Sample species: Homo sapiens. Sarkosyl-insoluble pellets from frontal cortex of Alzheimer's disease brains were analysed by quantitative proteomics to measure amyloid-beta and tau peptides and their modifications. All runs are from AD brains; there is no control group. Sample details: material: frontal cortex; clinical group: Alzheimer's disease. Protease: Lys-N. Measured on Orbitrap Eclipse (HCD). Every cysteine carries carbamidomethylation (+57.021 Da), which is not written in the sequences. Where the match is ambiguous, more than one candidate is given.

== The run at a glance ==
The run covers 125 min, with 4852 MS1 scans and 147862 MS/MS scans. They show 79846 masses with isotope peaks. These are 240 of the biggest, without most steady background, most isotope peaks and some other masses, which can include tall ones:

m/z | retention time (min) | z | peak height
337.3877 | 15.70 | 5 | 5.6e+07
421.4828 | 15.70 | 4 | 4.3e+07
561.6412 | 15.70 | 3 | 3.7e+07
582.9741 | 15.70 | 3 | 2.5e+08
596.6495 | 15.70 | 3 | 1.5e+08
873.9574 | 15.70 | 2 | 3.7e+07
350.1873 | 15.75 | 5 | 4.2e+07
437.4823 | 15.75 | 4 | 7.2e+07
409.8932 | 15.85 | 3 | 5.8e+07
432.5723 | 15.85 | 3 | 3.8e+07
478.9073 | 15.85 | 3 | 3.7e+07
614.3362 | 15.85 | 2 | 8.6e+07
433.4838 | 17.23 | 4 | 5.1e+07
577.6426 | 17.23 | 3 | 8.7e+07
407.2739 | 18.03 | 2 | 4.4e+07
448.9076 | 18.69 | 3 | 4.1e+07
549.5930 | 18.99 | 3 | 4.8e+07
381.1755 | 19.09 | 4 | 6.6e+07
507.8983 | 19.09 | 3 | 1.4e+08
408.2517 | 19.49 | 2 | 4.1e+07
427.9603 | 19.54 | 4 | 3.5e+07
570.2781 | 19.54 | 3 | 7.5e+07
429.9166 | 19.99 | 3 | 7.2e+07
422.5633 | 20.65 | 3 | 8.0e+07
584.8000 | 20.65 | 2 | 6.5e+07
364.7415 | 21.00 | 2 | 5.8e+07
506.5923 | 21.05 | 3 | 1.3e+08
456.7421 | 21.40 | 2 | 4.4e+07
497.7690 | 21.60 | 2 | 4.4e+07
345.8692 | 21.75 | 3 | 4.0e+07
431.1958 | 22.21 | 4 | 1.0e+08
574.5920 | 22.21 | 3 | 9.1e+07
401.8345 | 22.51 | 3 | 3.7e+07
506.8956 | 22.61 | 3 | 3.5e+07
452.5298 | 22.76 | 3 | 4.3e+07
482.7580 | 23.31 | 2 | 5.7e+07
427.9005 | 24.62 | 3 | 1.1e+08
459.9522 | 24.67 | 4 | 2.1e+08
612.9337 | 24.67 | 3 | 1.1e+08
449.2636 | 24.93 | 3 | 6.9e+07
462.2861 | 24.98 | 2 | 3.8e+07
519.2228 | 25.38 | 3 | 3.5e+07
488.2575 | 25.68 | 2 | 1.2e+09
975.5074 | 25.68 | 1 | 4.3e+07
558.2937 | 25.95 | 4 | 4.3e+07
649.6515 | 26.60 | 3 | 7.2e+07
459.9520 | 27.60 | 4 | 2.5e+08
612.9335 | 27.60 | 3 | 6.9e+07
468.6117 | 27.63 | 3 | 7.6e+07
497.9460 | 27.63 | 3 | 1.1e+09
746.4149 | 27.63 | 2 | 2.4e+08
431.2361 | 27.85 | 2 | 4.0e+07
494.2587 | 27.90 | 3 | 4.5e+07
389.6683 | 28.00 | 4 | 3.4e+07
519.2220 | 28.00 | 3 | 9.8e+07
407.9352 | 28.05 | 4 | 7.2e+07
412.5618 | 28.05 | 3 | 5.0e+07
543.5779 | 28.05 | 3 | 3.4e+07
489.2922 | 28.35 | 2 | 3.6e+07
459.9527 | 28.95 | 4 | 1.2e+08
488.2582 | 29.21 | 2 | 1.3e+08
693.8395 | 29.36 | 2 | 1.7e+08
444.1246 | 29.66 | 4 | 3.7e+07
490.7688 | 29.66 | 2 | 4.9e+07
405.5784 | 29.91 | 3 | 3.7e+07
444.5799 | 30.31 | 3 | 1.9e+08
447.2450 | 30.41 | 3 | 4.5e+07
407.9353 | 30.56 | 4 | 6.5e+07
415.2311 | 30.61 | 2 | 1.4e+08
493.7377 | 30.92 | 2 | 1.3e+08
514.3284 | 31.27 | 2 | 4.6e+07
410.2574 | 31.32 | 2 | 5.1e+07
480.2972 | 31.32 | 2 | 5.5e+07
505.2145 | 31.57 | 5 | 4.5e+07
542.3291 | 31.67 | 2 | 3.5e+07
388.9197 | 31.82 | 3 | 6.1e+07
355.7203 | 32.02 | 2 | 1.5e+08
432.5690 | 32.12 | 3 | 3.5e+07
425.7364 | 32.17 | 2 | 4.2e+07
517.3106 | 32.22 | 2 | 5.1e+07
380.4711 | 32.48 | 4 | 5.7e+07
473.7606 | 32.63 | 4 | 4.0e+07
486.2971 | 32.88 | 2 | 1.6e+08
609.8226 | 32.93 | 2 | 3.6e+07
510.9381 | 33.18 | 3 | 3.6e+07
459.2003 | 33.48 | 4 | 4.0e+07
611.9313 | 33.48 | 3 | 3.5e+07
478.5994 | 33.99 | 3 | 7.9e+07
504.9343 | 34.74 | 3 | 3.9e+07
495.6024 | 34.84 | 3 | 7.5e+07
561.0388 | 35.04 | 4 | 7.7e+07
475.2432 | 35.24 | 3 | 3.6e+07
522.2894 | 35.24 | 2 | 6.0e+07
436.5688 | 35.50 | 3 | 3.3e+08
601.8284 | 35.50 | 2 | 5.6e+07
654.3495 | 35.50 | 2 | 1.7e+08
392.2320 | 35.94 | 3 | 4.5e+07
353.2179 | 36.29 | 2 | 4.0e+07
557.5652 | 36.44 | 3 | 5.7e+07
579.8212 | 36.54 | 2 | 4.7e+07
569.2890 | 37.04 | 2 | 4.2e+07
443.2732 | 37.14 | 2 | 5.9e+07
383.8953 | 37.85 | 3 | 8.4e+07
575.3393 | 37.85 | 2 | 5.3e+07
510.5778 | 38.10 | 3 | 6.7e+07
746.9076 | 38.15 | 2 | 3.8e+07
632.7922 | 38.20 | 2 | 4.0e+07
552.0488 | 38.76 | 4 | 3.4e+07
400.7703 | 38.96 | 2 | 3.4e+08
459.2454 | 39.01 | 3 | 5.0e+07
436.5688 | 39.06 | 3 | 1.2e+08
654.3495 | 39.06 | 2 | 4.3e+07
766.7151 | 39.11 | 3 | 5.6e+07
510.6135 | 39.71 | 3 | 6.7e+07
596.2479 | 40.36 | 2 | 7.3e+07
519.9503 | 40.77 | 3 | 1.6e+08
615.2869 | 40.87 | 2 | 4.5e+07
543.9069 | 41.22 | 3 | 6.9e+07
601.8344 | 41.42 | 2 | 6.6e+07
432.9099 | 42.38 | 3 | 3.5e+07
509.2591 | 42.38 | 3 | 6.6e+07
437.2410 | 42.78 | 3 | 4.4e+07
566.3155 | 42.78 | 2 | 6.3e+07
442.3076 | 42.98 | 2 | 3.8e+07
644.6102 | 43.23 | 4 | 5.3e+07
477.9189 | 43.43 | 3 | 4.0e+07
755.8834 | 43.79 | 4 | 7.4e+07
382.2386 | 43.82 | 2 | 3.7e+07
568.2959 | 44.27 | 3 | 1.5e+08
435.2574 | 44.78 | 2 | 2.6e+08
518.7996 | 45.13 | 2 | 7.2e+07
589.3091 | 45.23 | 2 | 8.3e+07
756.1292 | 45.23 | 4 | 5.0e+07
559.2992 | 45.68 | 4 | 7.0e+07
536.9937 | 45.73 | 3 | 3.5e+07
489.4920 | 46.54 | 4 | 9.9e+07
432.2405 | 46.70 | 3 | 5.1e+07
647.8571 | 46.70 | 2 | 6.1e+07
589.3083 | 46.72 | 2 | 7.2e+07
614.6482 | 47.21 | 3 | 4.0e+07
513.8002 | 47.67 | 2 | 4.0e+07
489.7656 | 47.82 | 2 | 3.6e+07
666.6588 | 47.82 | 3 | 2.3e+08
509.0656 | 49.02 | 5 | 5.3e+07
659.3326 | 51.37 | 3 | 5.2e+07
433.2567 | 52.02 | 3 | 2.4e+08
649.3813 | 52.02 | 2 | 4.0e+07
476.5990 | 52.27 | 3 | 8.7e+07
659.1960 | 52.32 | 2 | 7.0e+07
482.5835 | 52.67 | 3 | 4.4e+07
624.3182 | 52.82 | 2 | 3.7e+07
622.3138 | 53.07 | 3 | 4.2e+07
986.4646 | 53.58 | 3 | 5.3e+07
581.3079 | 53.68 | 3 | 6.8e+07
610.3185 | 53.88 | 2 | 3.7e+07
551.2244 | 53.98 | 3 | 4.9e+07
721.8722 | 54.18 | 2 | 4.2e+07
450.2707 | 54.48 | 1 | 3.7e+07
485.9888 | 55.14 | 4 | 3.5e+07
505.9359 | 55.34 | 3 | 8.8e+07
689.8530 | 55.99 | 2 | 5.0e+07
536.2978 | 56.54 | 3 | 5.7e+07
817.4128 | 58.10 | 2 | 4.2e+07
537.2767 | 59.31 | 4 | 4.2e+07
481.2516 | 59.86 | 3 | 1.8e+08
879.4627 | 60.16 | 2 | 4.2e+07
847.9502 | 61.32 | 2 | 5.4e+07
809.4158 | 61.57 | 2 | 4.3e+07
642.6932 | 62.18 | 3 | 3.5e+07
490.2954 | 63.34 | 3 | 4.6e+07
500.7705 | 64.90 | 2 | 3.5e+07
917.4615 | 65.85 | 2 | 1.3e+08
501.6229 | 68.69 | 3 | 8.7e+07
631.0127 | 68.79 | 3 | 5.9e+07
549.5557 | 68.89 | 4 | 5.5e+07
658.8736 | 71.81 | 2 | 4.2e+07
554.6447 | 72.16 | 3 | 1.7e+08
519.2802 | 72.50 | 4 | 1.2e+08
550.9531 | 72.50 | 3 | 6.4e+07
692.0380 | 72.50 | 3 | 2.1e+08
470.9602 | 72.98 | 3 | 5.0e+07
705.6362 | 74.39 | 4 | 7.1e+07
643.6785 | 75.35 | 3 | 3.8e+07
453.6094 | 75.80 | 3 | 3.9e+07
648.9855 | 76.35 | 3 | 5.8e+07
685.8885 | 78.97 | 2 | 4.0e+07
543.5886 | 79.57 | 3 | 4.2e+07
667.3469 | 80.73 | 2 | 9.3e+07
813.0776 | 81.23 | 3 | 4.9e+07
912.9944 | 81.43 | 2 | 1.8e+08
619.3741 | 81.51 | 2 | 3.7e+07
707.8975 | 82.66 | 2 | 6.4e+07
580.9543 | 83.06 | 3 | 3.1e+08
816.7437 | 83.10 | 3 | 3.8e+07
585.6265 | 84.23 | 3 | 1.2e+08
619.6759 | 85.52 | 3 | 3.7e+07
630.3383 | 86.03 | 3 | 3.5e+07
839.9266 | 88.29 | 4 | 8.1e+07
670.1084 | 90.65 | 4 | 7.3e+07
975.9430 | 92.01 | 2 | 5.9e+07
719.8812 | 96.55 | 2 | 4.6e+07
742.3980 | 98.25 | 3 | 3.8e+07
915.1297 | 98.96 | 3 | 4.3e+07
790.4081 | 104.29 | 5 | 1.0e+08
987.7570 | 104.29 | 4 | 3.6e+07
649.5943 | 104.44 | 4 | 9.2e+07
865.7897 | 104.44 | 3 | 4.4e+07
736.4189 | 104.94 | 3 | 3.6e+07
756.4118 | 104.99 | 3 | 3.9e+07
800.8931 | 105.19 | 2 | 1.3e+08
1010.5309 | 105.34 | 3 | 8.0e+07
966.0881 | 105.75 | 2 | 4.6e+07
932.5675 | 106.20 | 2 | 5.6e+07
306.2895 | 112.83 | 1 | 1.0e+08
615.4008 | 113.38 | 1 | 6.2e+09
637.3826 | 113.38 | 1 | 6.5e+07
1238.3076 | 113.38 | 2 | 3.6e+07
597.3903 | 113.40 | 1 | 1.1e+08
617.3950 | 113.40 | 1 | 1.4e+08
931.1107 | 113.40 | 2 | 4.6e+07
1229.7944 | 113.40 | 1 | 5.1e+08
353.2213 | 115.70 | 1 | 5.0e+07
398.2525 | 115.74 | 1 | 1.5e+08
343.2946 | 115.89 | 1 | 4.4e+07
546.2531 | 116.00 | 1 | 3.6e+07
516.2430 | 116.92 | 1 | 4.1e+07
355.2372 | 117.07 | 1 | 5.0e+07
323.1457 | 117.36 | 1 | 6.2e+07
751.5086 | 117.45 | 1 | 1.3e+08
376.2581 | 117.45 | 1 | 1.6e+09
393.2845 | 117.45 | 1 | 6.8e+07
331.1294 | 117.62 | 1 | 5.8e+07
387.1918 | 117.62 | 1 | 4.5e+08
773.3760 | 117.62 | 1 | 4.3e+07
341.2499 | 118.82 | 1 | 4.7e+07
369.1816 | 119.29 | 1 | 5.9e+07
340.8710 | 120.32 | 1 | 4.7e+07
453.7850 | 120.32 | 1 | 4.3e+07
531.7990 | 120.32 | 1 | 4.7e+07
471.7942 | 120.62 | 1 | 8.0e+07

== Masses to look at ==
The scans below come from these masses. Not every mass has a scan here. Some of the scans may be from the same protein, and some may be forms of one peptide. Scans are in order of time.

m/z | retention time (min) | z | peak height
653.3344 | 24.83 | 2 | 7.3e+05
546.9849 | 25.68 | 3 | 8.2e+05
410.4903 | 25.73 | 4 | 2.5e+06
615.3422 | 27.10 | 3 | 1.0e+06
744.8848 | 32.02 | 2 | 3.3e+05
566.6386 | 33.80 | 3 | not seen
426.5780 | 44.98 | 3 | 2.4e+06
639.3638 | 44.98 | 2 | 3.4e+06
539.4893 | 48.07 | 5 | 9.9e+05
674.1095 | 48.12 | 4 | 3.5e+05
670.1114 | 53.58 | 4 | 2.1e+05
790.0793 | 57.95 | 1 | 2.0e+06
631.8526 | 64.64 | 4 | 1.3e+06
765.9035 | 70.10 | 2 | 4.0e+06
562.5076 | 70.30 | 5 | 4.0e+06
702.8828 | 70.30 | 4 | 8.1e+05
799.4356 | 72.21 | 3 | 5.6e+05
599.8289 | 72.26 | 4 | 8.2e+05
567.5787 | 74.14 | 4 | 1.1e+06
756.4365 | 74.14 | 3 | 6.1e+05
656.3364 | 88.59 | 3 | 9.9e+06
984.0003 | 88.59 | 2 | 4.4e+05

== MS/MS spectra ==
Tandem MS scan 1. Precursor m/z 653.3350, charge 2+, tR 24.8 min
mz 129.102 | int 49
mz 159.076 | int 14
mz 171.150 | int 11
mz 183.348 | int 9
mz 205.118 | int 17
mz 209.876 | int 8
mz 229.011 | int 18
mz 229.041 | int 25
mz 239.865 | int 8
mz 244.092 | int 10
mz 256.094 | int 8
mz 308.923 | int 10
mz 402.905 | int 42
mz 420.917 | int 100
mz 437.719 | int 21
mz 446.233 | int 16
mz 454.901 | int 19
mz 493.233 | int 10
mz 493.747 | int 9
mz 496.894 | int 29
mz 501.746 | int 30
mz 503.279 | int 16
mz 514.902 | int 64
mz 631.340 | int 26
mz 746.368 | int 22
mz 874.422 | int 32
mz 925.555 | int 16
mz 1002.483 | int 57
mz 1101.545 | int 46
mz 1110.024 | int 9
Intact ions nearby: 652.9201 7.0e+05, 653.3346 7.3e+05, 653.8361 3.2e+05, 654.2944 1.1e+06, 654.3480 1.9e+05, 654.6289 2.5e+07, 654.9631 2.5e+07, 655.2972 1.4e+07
Proposed peptide: KSSTVQDQQVVS (confident)
Identified fragments: 205.12 y2, 437.72 b8(2+), 493.23 b9-NH3(2+), 501.75 b9(2+), 503.28 b5, 631.34 b6, 746.37 b7, 874.42 b8, 1002.48 b9, 1101.55 b10

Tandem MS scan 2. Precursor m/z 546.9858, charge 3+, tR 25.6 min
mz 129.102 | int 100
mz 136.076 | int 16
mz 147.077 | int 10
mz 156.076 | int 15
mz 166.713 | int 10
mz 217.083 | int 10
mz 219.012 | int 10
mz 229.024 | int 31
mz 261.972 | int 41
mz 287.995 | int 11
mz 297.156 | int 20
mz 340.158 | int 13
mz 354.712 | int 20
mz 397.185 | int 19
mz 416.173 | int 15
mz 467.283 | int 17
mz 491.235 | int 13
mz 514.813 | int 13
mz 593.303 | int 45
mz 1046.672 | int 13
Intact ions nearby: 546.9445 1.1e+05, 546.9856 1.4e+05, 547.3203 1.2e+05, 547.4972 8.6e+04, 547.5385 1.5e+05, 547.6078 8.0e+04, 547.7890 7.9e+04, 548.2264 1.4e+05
Proposed peptide: KRTQPPPKLPVGPSH (probable)
Identified fragments: 156.08 y1, 297.16 y6(2+), 340.16 y3, 354.71 b6(2+), 397.19 y4, 467.28 b8(2+), 514.81 b9-H2O(2+), 593.30 y6

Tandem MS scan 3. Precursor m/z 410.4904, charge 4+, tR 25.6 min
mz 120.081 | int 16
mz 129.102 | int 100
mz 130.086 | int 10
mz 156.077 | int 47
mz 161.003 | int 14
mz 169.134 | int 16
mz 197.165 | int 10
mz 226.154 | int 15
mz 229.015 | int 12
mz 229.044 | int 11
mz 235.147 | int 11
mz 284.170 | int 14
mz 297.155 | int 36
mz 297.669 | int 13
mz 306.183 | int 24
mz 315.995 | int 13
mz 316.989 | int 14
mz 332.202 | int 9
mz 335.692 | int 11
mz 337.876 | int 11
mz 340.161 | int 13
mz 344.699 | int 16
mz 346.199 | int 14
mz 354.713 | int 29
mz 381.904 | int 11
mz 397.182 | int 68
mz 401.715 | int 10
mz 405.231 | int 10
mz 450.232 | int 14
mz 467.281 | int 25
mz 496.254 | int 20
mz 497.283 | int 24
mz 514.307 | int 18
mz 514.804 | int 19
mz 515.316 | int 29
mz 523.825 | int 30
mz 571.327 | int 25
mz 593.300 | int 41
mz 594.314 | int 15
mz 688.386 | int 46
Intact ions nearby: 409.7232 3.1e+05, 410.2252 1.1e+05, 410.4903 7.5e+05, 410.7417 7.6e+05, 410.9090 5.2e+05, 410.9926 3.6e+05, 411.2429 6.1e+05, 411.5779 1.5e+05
Same neutral mass as scan 2, in a different charge state and at about the same time. Shared peaks include that scan's b6(2+), b8(2+), y1, y3, y4, y6 and y6(2+).
Proposed peptide: KRTQPPPKLPVGPSH (confident)
Identified fragments: 156.08 y1, 226.15 int PK, 297.16 y6(2+), 297.67 b5-NH3(2+), 306.18 b5(2+), 340.16 y3, 346.20 b6-NH3(2+), 354.71 b6(2+), 381.90 b10(3+), 397.18 y4, 467.28 b8(2+), 496.25 y5, 497.28 b4-NH3, 514.31 b4, 514.80 y10(2+), 515.32 b9-NH3(2+), 523.83 b9(2+), 593.30 y6, 688.39 y7-H2O

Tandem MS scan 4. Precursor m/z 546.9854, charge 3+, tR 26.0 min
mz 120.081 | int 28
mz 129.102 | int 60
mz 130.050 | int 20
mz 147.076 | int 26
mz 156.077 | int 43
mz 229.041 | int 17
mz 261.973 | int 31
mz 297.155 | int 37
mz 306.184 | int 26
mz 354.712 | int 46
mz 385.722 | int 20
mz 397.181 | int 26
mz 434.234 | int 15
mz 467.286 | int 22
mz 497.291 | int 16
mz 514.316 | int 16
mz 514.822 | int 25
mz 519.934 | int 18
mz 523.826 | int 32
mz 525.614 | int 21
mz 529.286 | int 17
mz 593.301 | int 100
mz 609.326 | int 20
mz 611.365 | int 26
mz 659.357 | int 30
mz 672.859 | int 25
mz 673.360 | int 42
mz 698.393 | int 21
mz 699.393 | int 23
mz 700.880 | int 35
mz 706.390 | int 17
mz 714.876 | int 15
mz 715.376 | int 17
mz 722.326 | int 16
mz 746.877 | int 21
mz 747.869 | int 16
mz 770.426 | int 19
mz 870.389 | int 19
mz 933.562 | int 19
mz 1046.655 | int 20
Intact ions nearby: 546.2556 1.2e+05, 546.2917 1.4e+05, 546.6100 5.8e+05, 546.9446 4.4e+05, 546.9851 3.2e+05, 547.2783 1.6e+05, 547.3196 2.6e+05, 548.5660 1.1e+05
The same precursor as scan 2 and at about the same time. Shared peaks include scan 2's b6(2+), b8(2+), y1, y4, y6 and y6(2+).
Proposed peptide: KRTQPPPKLPVGPSH (confident)
Identified fragments: 156.08 y1, 297.16 y6(2+), 306.18 b5(2+), 354.71 b6(2+), 397.18 y4, 467.29 b8(2+), 497.29 b4-NH3, 514.32 b4, 514.82 b9-H2O(2+), 523.83 b9(2+), 593.30 y6, 611.37 b5, 706.39 y7, 933.56 b8, 1046.66 b9

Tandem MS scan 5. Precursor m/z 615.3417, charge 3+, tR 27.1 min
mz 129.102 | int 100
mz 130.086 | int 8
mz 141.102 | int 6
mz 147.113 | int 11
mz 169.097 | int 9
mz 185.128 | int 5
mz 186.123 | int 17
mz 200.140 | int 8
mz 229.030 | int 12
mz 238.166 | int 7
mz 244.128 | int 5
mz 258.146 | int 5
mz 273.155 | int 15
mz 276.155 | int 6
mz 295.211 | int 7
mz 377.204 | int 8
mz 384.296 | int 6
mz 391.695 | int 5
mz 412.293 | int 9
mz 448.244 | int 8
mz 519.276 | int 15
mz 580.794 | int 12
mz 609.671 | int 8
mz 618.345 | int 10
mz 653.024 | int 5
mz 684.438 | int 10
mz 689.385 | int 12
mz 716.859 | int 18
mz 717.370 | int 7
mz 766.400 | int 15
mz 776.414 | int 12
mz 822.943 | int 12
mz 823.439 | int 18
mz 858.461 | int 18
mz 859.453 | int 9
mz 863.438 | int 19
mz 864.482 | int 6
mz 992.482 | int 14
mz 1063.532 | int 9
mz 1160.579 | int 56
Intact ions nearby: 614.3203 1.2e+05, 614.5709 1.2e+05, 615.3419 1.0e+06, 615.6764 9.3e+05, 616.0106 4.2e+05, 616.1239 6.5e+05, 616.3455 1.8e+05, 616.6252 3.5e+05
Proposed peptide: KALVSGKPAESSAVAATEK (confident)
Identified fragments: 129.10 y1-H2O, 130.09 y1-NH3, 141.10 int PA-CO, 147.11 y1, 169.10 int PA, 185.13 int AL, 186.12 int GK, 200.14 b2, 244.13 int VSG, 258.15 y2-H2O, 273.16 int SGK, 276.16 y2, 295.21 b3-H2O, 377.20 y3, 384.30 a4, 412.29 b4, 448.24 y4, 519.28 y5, 580.79 y12(2+), 609.67 p-NH3(3+), 618.35 y6, 684.44 b7, 689.39 y7, 716.86 y15(2+), 766.40 y16(2+), 776.41 y8, 822.94 y17(2+), 823.44 y17(2+)+i, 858.46 y18(2+), 863.44 y9, 992.48 y10, 1063.53 y11, 1160.58 y12

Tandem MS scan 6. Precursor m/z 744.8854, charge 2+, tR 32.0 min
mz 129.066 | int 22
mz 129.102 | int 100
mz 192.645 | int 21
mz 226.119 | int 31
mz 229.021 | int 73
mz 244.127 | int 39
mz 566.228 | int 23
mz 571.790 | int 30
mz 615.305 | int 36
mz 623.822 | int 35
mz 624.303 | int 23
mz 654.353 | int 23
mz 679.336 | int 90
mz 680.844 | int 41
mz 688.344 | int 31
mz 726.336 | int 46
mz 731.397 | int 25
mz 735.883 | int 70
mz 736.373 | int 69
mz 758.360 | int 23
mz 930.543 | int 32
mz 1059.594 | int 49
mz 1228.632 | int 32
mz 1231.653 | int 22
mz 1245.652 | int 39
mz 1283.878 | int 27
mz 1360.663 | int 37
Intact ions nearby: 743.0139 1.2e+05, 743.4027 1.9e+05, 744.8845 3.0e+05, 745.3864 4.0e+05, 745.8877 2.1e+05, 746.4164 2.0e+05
Proposed peptide: KDADEAKRVESQL (confident)
Identified fragments: 226.12 b2-H2O, 244.13 b2, 571.79 b10(2+), 615.31 b11(2+), 679.34 b12(2+), 680.84 y12(2+), 731.40 y6, 735.88 p-H2O(2+), 736.37 p-NH3(2+), 758.36 b7, 930.54 y8, 1059.59 y9, 1228.63 y11-NH3, 1245.65 y11, 1360.66 y12

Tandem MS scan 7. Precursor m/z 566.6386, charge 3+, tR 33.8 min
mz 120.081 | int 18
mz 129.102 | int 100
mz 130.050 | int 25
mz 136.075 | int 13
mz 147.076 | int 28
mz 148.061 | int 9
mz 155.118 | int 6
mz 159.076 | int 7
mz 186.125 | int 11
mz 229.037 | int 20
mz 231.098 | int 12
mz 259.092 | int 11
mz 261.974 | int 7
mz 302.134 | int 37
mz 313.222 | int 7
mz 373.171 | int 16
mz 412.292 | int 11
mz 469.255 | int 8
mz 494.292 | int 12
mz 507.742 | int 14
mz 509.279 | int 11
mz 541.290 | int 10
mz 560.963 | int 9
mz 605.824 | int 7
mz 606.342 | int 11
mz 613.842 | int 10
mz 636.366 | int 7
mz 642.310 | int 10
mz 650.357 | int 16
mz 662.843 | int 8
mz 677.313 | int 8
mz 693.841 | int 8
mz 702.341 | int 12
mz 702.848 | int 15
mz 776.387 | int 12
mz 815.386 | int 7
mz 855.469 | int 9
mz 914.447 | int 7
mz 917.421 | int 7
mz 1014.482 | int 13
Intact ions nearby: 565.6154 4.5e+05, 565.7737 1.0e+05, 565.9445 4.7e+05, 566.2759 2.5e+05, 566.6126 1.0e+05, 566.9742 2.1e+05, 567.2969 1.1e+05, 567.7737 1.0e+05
Proposed peptide: KALVSGKPAESSAVAAT[-18.0106]E (possible); alternatively KALVSGKPAESSAVAATE[-18.0106] (possible)
Positional isomers that this scan does not fully resolve.
Identified fragments for the first candidate: 130.05 y1-H2O, 148.06 y1, 231.10 y2, 302.13 y3, 313.22 b3, 373.17 y4, 412.29 b4, 560.96 p-NH3(3+), 613.84 b13(2+), 917.42 y10, 1014.48 y11

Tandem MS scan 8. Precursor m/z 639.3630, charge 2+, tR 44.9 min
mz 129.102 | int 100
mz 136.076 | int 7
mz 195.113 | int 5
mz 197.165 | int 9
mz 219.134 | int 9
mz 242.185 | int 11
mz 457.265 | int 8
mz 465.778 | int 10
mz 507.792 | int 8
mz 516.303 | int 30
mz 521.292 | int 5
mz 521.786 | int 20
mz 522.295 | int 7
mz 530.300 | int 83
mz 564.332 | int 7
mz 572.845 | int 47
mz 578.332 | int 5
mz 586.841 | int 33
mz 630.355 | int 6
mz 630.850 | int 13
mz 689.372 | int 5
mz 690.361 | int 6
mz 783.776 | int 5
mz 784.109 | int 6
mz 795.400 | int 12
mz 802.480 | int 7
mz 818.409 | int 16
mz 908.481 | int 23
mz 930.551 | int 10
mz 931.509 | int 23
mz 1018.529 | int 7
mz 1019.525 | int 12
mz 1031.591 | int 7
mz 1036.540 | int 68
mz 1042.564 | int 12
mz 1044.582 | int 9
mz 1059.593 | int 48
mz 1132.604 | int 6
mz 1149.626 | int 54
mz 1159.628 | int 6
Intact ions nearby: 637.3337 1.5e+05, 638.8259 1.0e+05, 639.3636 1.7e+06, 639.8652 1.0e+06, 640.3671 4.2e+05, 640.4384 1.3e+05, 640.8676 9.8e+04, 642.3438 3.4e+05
Proposed peptide: KLQLRYQEIS (confident)
Identified fragments: 136.08 Y immonium, 219.13 y2, 242.19 b2, 457.27 b7-NH3(2+), 465.78 b7(2+), 521.29 b8-H2O(2+), 521.79 b8-NH3(2+), 530.30 b8(2+), 578.33 b9-NH3(2+), 586.84 b9(2+), 630.36 p-H2O(2+), 630.85 p-NH3(2+), 795.40 y6, 908.48 y7, 930.55 b7, 1018.53 y8-H2O, 1031.59 a8, 1036.54 y8, 1042.56 b8-NH3, 1059.59 b8, 1132.60 y9-NH3, 1149.63 y9

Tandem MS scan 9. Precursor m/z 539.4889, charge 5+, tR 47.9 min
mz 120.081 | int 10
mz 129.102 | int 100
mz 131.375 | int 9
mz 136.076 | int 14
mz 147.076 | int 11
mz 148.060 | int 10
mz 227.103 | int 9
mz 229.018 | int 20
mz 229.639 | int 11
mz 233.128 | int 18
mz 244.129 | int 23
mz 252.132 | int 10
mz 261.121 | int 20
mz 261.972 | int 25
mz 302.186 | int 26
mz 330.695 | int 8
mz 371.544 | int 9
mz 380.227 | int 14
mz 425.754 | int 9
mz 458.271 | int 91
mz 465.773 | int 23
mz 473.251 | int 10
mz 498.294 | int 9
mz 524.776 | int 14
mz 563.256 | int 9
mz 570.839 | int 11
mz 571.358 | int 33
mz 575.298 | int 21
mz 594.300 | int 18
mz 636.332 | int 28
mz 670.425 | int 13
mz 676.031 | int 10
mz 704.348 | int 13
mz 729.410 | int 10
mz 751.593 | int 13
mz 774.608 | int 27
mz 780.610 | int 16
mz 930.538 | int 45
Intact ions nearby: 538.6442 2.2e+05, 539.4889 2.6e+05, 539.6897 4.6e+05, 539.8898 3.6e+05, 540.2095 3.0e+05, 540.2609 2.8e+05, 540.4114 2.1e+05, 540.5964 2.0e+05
Proposed peptide: KKM[+15.9949]NLGVGAYRDDNGKPYVLPSVR (probable)
Identified fragments: 129.10 b2(2+), 136.08 Y immonium, 229.64 y4(2+), 233.13 int PY-CO, 261.12 int PY, 458.27 y4, 465.77 y8(2+), 571.36 y5, 636.33 y17(3+), 670.43 y6, 930.54 y8

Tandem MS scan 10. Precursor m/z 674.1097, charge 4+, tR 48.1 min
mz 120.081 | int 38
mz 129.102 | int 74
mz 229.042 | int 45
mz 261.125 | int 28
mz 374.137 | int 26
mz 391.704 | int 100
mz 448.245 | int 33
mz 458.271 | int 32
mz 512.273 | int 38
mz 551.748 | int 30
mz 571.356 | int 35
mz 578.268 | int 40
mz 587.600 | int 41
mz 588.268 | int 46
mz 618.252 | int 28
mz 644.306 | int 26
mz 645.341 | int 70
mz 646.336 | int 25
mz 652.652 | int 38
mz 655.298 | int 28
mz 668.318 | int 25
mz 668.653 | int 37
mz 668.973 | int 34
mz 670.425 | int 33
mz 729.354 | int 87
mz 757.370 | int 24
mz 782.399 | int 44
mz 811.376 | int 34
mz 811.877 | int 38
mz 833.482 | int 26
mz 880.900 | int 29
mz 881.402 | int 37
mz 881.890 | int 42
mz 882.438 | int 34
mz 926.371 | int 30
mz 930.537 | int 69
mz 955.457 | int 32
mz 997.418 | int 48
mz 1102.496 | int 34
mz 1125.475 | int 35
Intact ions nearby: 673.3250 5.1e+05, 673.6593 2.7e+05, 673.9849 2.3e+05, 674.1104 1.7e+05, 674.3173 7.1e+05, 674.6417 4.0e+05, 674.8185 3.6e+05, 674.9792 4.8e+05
Same neutral mass as scan 9, in a different charge state and at about the same time. Shared peaks include scan 9's b2(2+), y4, y5, y6 and y8.
Proposed peptide: KKM[+15.9949]NLGVGAYRDDNGKPYVLPSVR (probable)
Identified fragments: 129.10 b2(2+), 458.27 y4, 571.36 y5, 670.43 y6, 833.48 y7, 882.44 b16(2+), 930.54 y8

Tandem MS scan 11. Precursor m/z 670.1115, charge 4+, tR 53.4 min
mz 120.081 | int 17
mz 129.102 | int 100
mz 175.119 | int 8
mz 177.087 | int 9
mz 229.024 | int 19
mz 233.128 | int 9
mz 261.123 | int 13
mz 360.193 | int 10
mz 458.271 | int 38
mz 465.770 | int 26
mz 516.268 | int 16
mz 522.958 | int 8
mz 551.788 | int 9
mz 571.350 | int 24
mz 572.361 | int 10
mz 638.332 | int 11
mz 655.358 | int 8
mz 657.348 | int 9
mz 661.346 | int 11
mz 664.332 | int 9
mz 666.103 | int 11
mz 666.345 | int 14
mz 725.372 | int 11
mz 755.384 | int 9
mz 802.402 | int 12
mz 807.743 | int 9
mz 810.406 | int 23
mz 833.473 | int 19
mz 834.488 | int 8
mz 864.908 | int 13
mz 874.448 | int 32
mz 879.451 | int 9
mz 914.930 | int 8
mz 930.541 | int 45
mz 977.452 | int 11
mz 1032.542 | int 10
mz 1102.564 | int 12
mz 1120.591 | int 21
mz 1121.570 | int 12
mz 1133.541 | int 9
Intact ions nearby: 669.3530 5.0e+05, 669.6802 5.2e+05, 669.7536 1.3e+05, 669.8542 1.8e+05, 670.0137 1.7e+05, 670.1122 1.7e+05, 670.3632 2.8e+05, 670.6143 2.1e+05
Against scan 9, the neutral mass is about 15.99 Da lighter. Shared peaks include that scan's b2(2+), y4, y5, y8 and y8(2+).
Proposed peptide: KKMNLGVGAYRDDNGKPYVLPSVR (probable)
Identified fragments: 129.10 b2(2+), 175.12 y1, 233.13 int PY-CO, 261.12 int PY, 360.19 int PYV, 458.27 y4, 465.77 y8(2+), 571.35 y5, 655.36 b6-NH3, 807.74 y22(3+), 810.41 b15(2+), 833.47 y7, 874.45 b16(2+), 930.54 y8

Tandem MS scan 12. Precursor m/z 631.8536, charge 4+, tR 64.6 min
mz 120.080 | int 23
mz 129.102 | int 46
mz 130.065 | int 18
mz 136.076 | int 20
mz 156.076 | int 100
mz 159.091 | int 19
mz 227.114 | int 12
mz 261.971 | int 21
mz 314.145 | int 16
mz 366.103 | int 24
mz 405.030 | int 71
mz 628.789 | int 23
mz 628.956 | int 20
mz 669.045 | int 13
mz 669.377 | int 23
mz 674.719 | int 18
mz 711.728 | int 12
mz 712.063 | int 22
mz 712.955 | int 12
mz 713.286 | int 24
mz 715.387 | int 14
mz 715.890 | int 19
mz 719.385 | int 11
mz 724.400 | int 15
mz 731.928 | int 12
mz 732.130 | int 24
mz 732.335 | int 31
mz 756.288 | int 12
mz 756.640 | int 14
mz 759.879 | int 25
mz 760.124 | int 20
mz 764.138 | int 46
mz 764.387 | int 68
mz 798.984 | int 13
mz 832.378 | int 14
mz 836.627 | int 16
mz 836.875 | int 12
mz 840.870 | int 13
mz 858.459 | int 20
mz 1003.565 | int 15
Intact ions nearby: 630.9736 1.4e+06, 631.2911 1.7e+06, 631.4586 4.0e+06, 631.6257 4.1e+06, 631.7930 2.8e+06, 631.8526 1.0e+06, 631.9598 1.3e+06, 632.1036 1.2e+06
Proposed peptide: KKAVTPAPPIKRWELSSDQPYL (possible); alternatively KDELTM[+15.9949]AVRKELTVAVRDLLAH (unlikely)
The fragments do not clearly separate these candidates.
Identified fragments for the first candidate: 129.10 b2(2+), 136.08 Y immonium, 159.09 W immonium, 669.05 b18(3+), 669.38 b18(3+)+i, 711.73 b19(3+), 712.06 b19(3+)+i

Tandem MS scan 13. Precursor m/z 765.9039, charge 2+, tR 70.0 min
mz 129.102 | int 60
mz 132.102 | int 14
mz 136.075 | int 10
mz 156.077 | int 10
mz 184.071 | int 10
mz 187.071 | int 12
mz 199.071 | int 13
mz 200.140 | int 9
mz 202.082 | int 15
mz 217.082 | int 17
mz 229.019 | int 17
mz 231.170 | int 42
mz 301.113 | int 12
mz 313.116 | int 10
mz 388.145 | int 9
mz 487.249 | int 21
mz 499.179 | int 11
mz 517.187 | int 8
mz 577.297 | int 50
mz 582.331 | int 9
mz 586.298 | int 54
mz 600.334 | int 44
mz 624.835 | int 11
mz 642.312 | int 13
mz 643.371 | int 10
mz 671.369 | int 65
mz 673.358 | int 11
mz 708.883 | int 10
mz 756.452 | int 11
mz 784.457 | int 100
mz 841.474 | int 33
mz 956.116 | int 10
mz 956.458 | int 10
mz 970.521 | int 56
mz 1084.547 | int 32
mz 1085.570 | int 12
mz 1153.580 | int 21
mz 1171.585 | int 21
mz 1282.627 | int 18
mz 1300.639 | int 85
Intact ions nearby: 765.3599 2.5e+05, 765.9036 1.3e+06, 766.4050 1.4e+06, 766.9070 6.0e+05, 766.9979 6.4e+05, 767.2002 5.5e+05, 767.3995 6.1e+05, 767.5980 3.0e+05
Proposed peptide: KASAELALGENSEVL (confident)
Identified fragments: 132.10 y1, 184.07 int NS-H2O, 187.07 int GE, 199.07 int SE-H2O, 200.14 b2, 202.08 int NS, 217.08 int SE, 231.17 y2, 301.11 int GEN, 388.15 int GENS, 487.25 b5, 577.30 b12-H2O(2+), 582.33 b6-H2O, 586.30 b12(2+), 600.33 b6, 642.31 b13-NH3(2+), 643.37 a7, 671.37 b7, 784.46 b8, 841.47 b9, 970.52 b10, 1084.55 b11, 1153.58 b12-H2O, 1171.59 b12, 1282.63 b13-H2O, 1300.64 b13

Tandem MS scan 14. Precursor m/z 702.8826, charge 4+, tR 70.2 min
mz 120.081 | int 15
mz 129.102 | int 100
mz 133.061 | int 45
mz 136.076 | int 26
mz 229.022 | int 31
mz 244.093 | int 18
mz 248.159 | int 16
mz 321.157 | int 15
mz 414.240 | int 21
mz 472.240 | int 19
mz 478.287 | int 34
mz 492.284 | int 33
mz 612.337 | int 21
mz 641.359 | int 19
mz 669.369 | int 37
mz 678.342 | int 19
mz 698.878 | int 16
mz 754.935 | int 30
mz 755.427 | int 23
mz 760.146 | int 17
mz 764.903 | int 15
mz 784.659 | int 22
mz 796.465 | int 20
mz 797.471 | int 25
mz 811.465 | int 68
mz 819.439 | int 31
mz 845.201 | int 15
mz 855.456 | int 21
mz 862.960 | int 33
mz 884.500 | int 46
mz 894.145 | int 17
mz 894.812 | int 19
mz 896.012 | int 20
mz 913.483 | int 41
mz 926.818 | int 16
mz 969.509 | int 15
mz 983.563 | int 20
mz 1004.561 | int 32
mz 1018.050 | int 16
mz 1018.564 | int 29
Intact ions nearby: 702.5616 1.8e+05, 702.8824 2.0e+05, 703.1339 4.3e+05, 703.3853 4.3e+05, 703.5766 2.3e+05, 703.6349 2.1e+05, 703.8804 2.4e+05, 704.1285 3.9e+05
Proposed peptide: KDGRISVAGVTSSNVGYLAHAIHQVTK (probable)
Identified fragments: 129.10 y1-H2O, 136.08 Y immonium, 248.16 y2, 414.24 b8(2+), 492.28 b10(2+), 612.34 y5, 669.37 y12(2+), 678.34 b14-NH3(2+), 764.90 b16(2+), 796.47 y7, 819.44 y15(2+), 862.96 y16(2+), 884.50 b9, 894.15 y26(3+), 913.48 y17(2+), 983.56 b10, 1004.56 y9, 1018.05 y20-H2O(2+)

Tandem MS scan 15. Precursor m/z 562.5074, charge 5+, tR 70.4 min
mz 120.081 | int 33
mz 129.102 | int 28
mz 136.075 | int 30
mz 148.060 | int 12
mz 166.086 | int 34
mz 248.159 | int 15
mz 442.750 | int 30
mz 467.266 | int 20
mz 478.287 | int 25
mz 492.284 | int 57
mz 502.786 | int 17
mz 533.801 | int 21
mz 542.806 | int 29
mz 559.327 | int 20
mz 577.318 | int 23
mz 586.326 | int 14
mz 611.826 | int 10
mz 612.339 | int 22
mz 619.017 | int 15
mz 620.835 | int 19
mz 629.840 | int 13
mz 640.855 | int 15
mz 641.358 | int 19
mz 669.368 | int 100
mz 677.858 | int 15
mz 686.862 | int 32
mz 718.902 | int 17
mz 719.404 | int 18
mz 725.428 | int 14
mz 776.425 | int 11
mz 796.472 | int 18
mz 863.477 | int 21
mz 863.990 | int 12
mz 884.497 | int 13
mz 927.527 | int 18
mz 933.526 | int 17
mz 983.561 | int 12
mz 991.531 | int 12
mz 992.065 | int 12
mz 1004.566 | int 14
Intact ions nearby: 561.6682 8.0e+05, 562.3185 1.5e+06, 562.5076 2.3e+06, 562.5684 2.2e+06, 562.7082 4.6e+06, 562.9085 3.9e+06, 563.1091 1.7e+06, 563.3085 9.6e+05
The same neutral mass as scan 14, at another charge and at about the same time. Recurring here: that scan's b9, b10, b10(2+), y2, y5, y7, y9 and y12(2+).
Proposed peptide: KDGRISVAGVTSSNVGYLAHAIHQVTK (confident)
Identified fragments: 129.10 y1-H2O, 136.08 Y immonium, 248.16 y2, 442.75 b9(2+), 467.27 y8(2+), 492.28 b10(2+), 502.79 y9(2+), 533.80 b11-H2O(2+), 542.81 b11(2+), 559.33 y10(2+), 577.32 b12-H2O(2+), 586.33 b12(2+), 612.34 y5, 620.84 b13-H2O(2+), 629.84 b13(2+), 640.86 y11(2+), 641.36 y11(2+)+i, 669.37 y12(2+), 677.86 b14-H2O(2+), 686.86 b14(2+), 718.90 y13(2+), 719.40 y13(2+)+i, 725.43 y6, 796.47 y7, 884.50 b9, 933.53 y8, 983.56 b10, 991.53 y19(2+), 1004.57 y9

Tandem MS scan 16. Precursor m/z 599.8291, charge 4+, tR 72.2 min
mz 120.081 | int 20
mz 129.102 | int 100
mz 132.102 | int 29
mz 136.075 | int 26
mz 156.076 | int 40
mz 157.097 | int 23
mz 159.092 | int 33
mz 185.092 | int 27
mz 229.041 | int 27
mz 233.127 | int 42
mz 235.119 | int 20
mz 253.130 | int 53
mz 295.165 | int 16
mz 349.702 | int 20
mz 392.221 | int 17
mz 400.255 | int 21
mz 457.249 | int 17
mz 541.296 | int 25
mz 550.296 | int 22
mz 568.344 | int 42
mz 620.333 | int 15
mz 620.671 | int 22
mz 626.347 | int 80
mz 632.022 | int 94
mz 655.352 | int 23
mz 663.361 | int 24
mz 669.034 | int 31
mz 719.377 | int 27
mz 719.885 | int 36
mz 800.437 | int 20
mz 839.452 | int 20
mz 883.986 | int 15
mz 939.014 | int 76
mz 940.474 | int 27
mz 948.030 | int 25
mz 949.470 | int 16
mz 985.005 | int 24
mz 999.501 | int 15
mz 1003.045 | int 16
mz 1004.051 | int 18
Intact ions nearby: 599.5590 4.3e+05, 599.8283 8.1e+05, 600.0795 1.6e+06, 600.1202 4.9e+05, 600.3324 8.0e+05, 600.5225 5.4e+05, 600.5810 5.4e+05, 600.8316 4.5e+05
Proposed peptide: KAVTPAPPIKRWELSSDQPYL (probable)
Identified fragments: 132.10 y1, 136.08 Y immonium, 159.09 W immonium, 295.17 y2, 392.22 y3, 400.26 b4, 568.34 b6, 626.35 b17(3+), 669.03 b18(3+), 939.01 b17(2+), 1003.05 b18(2+)

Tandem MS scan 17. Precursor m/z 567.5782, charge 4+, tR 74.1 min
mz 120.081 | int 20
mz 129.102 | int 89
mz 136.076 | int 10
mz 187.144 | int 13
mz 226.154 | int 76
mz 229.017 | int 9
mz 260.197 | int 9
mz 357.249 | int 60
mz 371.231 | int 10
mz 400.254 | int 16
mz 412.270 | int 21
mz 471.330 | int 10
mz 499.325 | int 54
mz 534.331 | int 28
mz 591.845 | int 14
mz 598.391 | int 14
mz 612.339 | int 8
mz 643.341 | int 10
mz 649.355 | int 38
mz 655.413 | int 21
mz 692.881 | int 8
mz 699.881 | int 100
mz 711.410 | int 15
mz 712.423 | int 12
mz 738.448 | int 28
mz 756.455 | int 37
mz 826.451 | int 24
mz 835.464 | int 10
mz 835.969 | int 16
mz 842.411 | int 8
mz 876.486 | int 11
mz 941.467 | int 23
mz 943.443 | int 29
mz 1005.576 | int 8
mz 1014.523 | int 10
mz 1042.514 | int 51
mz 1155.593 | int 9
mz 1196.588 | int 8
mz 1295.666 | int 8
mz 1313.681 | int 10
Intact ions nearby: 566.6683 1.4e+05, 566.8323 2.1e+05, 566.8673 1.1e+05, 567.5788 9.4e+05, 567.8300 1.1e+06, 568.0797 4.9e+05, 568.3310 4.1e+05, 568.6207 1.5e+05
Proposed peptide: KTAVVVGTITDDVRVQEVPKL (confident)
Identified fragments: 226.15 int PK, 260.20 y2, 357.25 y3, 371.23 int TAVV, 400.25 b4, 471.33 a5, 499.33 b5, 534.33 y9(2+), 591.85 y10(2+), 598.39 b6, 649.36 y11(2+), 655.41 b7, 699.88 y12(2+), 738.45 b8-H2O, 756.46 b8, 826.45 y15-H2O(2+), 835.46 y15(2+), 835.97 y15(2+)+i, 876.49 y16-NH3(2+)

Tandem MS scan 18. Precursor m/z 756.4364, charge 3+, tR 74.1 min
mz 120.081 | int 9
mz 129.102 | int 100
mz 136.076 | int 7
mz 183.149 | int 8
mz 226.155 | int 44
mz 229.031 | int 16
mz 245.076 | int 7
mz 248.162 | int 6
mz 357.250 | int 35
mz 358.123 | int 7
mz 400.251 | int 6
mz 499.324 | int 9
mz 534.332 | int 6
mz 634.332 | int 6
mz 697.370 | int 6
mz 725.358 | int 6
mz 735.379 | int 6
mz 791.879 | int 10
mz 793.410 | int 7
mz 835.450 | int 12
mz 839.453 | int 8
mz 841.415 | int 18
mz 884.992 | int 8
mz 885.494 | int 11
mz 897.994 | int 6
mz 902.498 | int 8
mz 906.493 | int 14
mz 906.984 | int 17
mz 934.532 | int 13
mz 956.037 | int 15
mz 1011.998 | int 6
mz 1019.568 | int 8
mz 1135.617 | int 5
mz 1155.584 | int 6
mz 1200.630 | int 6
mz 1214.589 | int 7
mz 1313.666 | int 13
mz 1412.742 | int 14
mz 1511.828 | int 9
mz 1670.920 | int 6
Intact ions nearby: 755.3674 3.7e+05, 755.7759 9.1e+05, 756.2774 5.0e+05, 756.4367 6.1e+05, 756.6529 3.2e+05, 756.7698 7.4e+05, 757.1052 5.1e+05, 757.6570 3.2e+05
Same neutral mass as scan 17, in a different charge state and at about the same time. Recurring here: scan 17's b4, b5, y3, y9(2+) and y15(2+).
Proposed peptide: KTAVVVGTITDDVRVQEVPKL (probable)
Identified fragments: 357.25 y3, 400.25 b4, 499.32 b5, 534.33 y9(2+), 835.45 y15(2+), 884.99 y16(2+), 885.49 y16(2+)+i, 897.99 b17-NH3(2+), 906.49 b17(2+), 934.53 y17(2+), 956.04 b18(2+), 1019.57 y19(2+), 1200.63 b12, 1511.83 y13

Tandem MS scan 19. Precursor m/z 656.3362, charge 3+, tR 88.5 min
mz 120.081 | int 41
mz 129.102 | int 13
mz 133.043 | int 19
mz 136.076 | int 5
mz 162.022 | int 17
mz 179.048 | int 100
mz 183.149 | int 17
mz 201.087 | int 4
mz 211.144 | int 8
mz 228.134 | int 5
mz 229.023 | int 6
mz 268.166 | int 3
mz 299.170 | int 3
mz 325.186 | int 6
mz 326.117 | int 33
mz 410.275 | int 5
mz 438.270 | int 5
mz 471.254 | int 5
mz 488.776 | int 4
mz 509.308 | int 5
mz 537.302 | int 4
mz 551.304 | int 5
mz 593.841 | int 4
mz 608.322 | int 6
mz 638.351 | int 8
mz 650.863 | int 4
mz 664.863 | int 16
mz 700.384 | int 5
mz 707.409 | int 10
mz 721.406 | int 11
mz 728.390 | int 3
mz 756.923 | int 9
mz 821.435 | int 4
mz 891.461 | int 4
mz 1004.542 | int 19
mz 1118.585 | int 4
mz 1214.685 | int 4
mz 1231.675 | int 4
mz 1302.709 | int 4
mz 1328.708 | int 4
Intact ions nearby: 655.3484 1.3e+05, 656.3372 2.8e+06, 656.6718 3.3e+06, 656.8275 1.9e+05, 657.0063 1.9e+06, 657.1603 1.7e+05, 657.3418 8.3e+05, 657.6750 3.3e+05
Proposed peptide: KNLDKEYLPIGGLAEFC (confident)
Identified fragments: 120.08 F immonium, 133.04 C(cam) immonium, 136.08 Y immonium, 179.05 y1, 183.15 int LP-CO, 201.09 int AE, 211.14 int LP, 228.13 int NL, 268.17 int PIG, 299.17 int GGLA, 325.19 int PIGG, 326.12 y2, 438.27 int PIGGL, 471.25 b4, 509.31 int PIGGLA, 551.30 b9(2+), 664.86 b12(2+), 721.41 b13(2+), 728.39 b6, 756.92 b14(2+), 821.44 b15(2+), 891.46 b7, 1004.54 b8, 1214.69 b10, 1328.71 b12

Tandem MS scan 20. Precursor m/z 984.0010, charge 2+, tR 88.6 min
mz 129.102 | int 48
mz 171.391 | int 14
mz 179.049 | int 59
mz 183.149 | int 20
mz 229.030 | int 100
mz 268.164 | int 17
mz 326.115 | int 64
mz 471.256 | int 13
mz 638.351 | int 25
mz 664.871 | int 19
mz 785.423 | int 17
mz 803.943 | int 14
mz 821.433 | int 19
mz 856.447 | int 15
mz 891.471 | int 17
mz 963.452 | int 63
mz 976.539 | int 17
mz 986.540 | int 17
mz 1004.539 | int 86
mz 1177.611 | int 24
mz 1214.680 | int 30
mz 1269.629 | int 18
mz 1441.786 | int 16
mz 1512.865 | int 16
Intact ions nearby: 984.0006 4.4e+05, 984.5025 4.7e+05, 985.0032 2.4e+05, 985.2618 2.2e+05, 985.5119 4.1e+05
The same neutral mass as scan 19, in a different charge state and at about the same time. Shared peaks include that scan's b4, b7, b8, b10, b12(2+), b15(2+), y1 and y2.
Proposed peptide: KNLDKEYLPIGGLAEFC (confident)
Identified fragments: 179.05 y1, 268.16 int PIG, 326.12 y2, 471.26 b4, 664.87 b12(2+), 821.43 b15(2+), 891.47 b7, 963.45 y9, 986.54 b8-H2O, 1004.54 b8, 1214.68 b10, 1441.79 b13, 1512.87 b14

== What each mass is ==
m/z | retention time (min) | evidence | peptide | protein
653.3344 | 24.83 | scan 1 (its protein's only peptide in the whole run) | KSSTVQDQQVVS | WASF3 (rests on one peptide)
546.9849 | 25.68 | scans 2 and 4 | KRTQPPPKLPVGPSH | NDUFA7
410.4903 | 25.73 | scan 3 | KRTQPPPKLPVGPSH | NDUFA7
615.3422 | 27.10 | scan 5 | KALVSGKPAESSAVAATEK | NDUFA7
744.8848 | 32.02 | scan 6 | KDADEAKRVESQL | GOT2
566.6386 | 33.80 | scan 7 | KALVSGKPAESSAVAAT[-18.0106]E (site uncertain) | NDUFA7
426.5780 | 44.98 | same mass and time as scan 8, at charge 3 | KLQLRYQEIS | NDUFA7
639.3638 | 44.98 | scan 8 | KLQLRYQEIS | NDUFA7
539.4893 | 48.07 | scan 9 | KKM[+15.9949]NLGVGAYRDDNGKPYVLPSVR | GOT2
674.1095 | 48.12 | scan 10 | KKM[+15.9949]NLGVGAYRDDNGKPYVLPSVR | GOT2
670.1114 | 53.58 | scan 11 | KKMNLGVGAYRDDNGKPYVLPSVR | GOT2
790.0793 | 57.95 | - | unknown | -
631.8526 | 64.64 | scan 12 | KKAVTPAPPIKRWELSSDQPYL (only a guess) | NDUFA7, if the peptide is right
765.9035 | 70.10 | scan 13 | KASAELALGENSEVL | GOT2
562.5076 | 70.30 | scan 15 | KDGRISVAGVTSSNVGYLAHAIHQVTK | GOT2
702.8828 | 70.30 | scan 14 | KDGRISVAGVTSSNVGYLAHAIHQVTK | GOT2
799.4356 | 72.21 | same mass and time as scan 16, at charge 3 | KAVTPAPPIKRWELSSDQPYL | NDUFA7
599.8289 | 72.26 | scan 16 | KAVTPAPPIKRWELSSDQPYL | NDUFA7
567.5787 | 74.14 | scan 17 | KTAVVVGTITDDVRVQEVPKL | RPL18
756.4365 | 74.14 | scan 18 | KTAVVVGTITDDVRVQEVPKL | RPL18
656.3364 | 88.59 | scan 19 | KNLDKEYLPIGGLAEFC | GOT2
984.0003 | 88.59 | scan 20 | KNLDKEYLPIGGLAEFC | GOT2

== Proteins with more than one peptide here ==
- Scans 2, 3, 4, 5, 7, 8 and 16: 5 peptides of NADH dehydrogenase [ubiquinone] 1 alpha subcomplex subunit 7 (NDUFA7, O95182). These scans cover residues 23-47 and 74-113 of its 113 residues. Scan 12 may belong here too.
- Scans 6, 9, 10, 11, 13, 14, 15, 19 and 20: 5 peptides of Aspartate aminotransferase, mitochondrial (GOT2, P00505). These scans cover residues 58-81, 90-121, 296-308 and 404-430 of its 430 residues.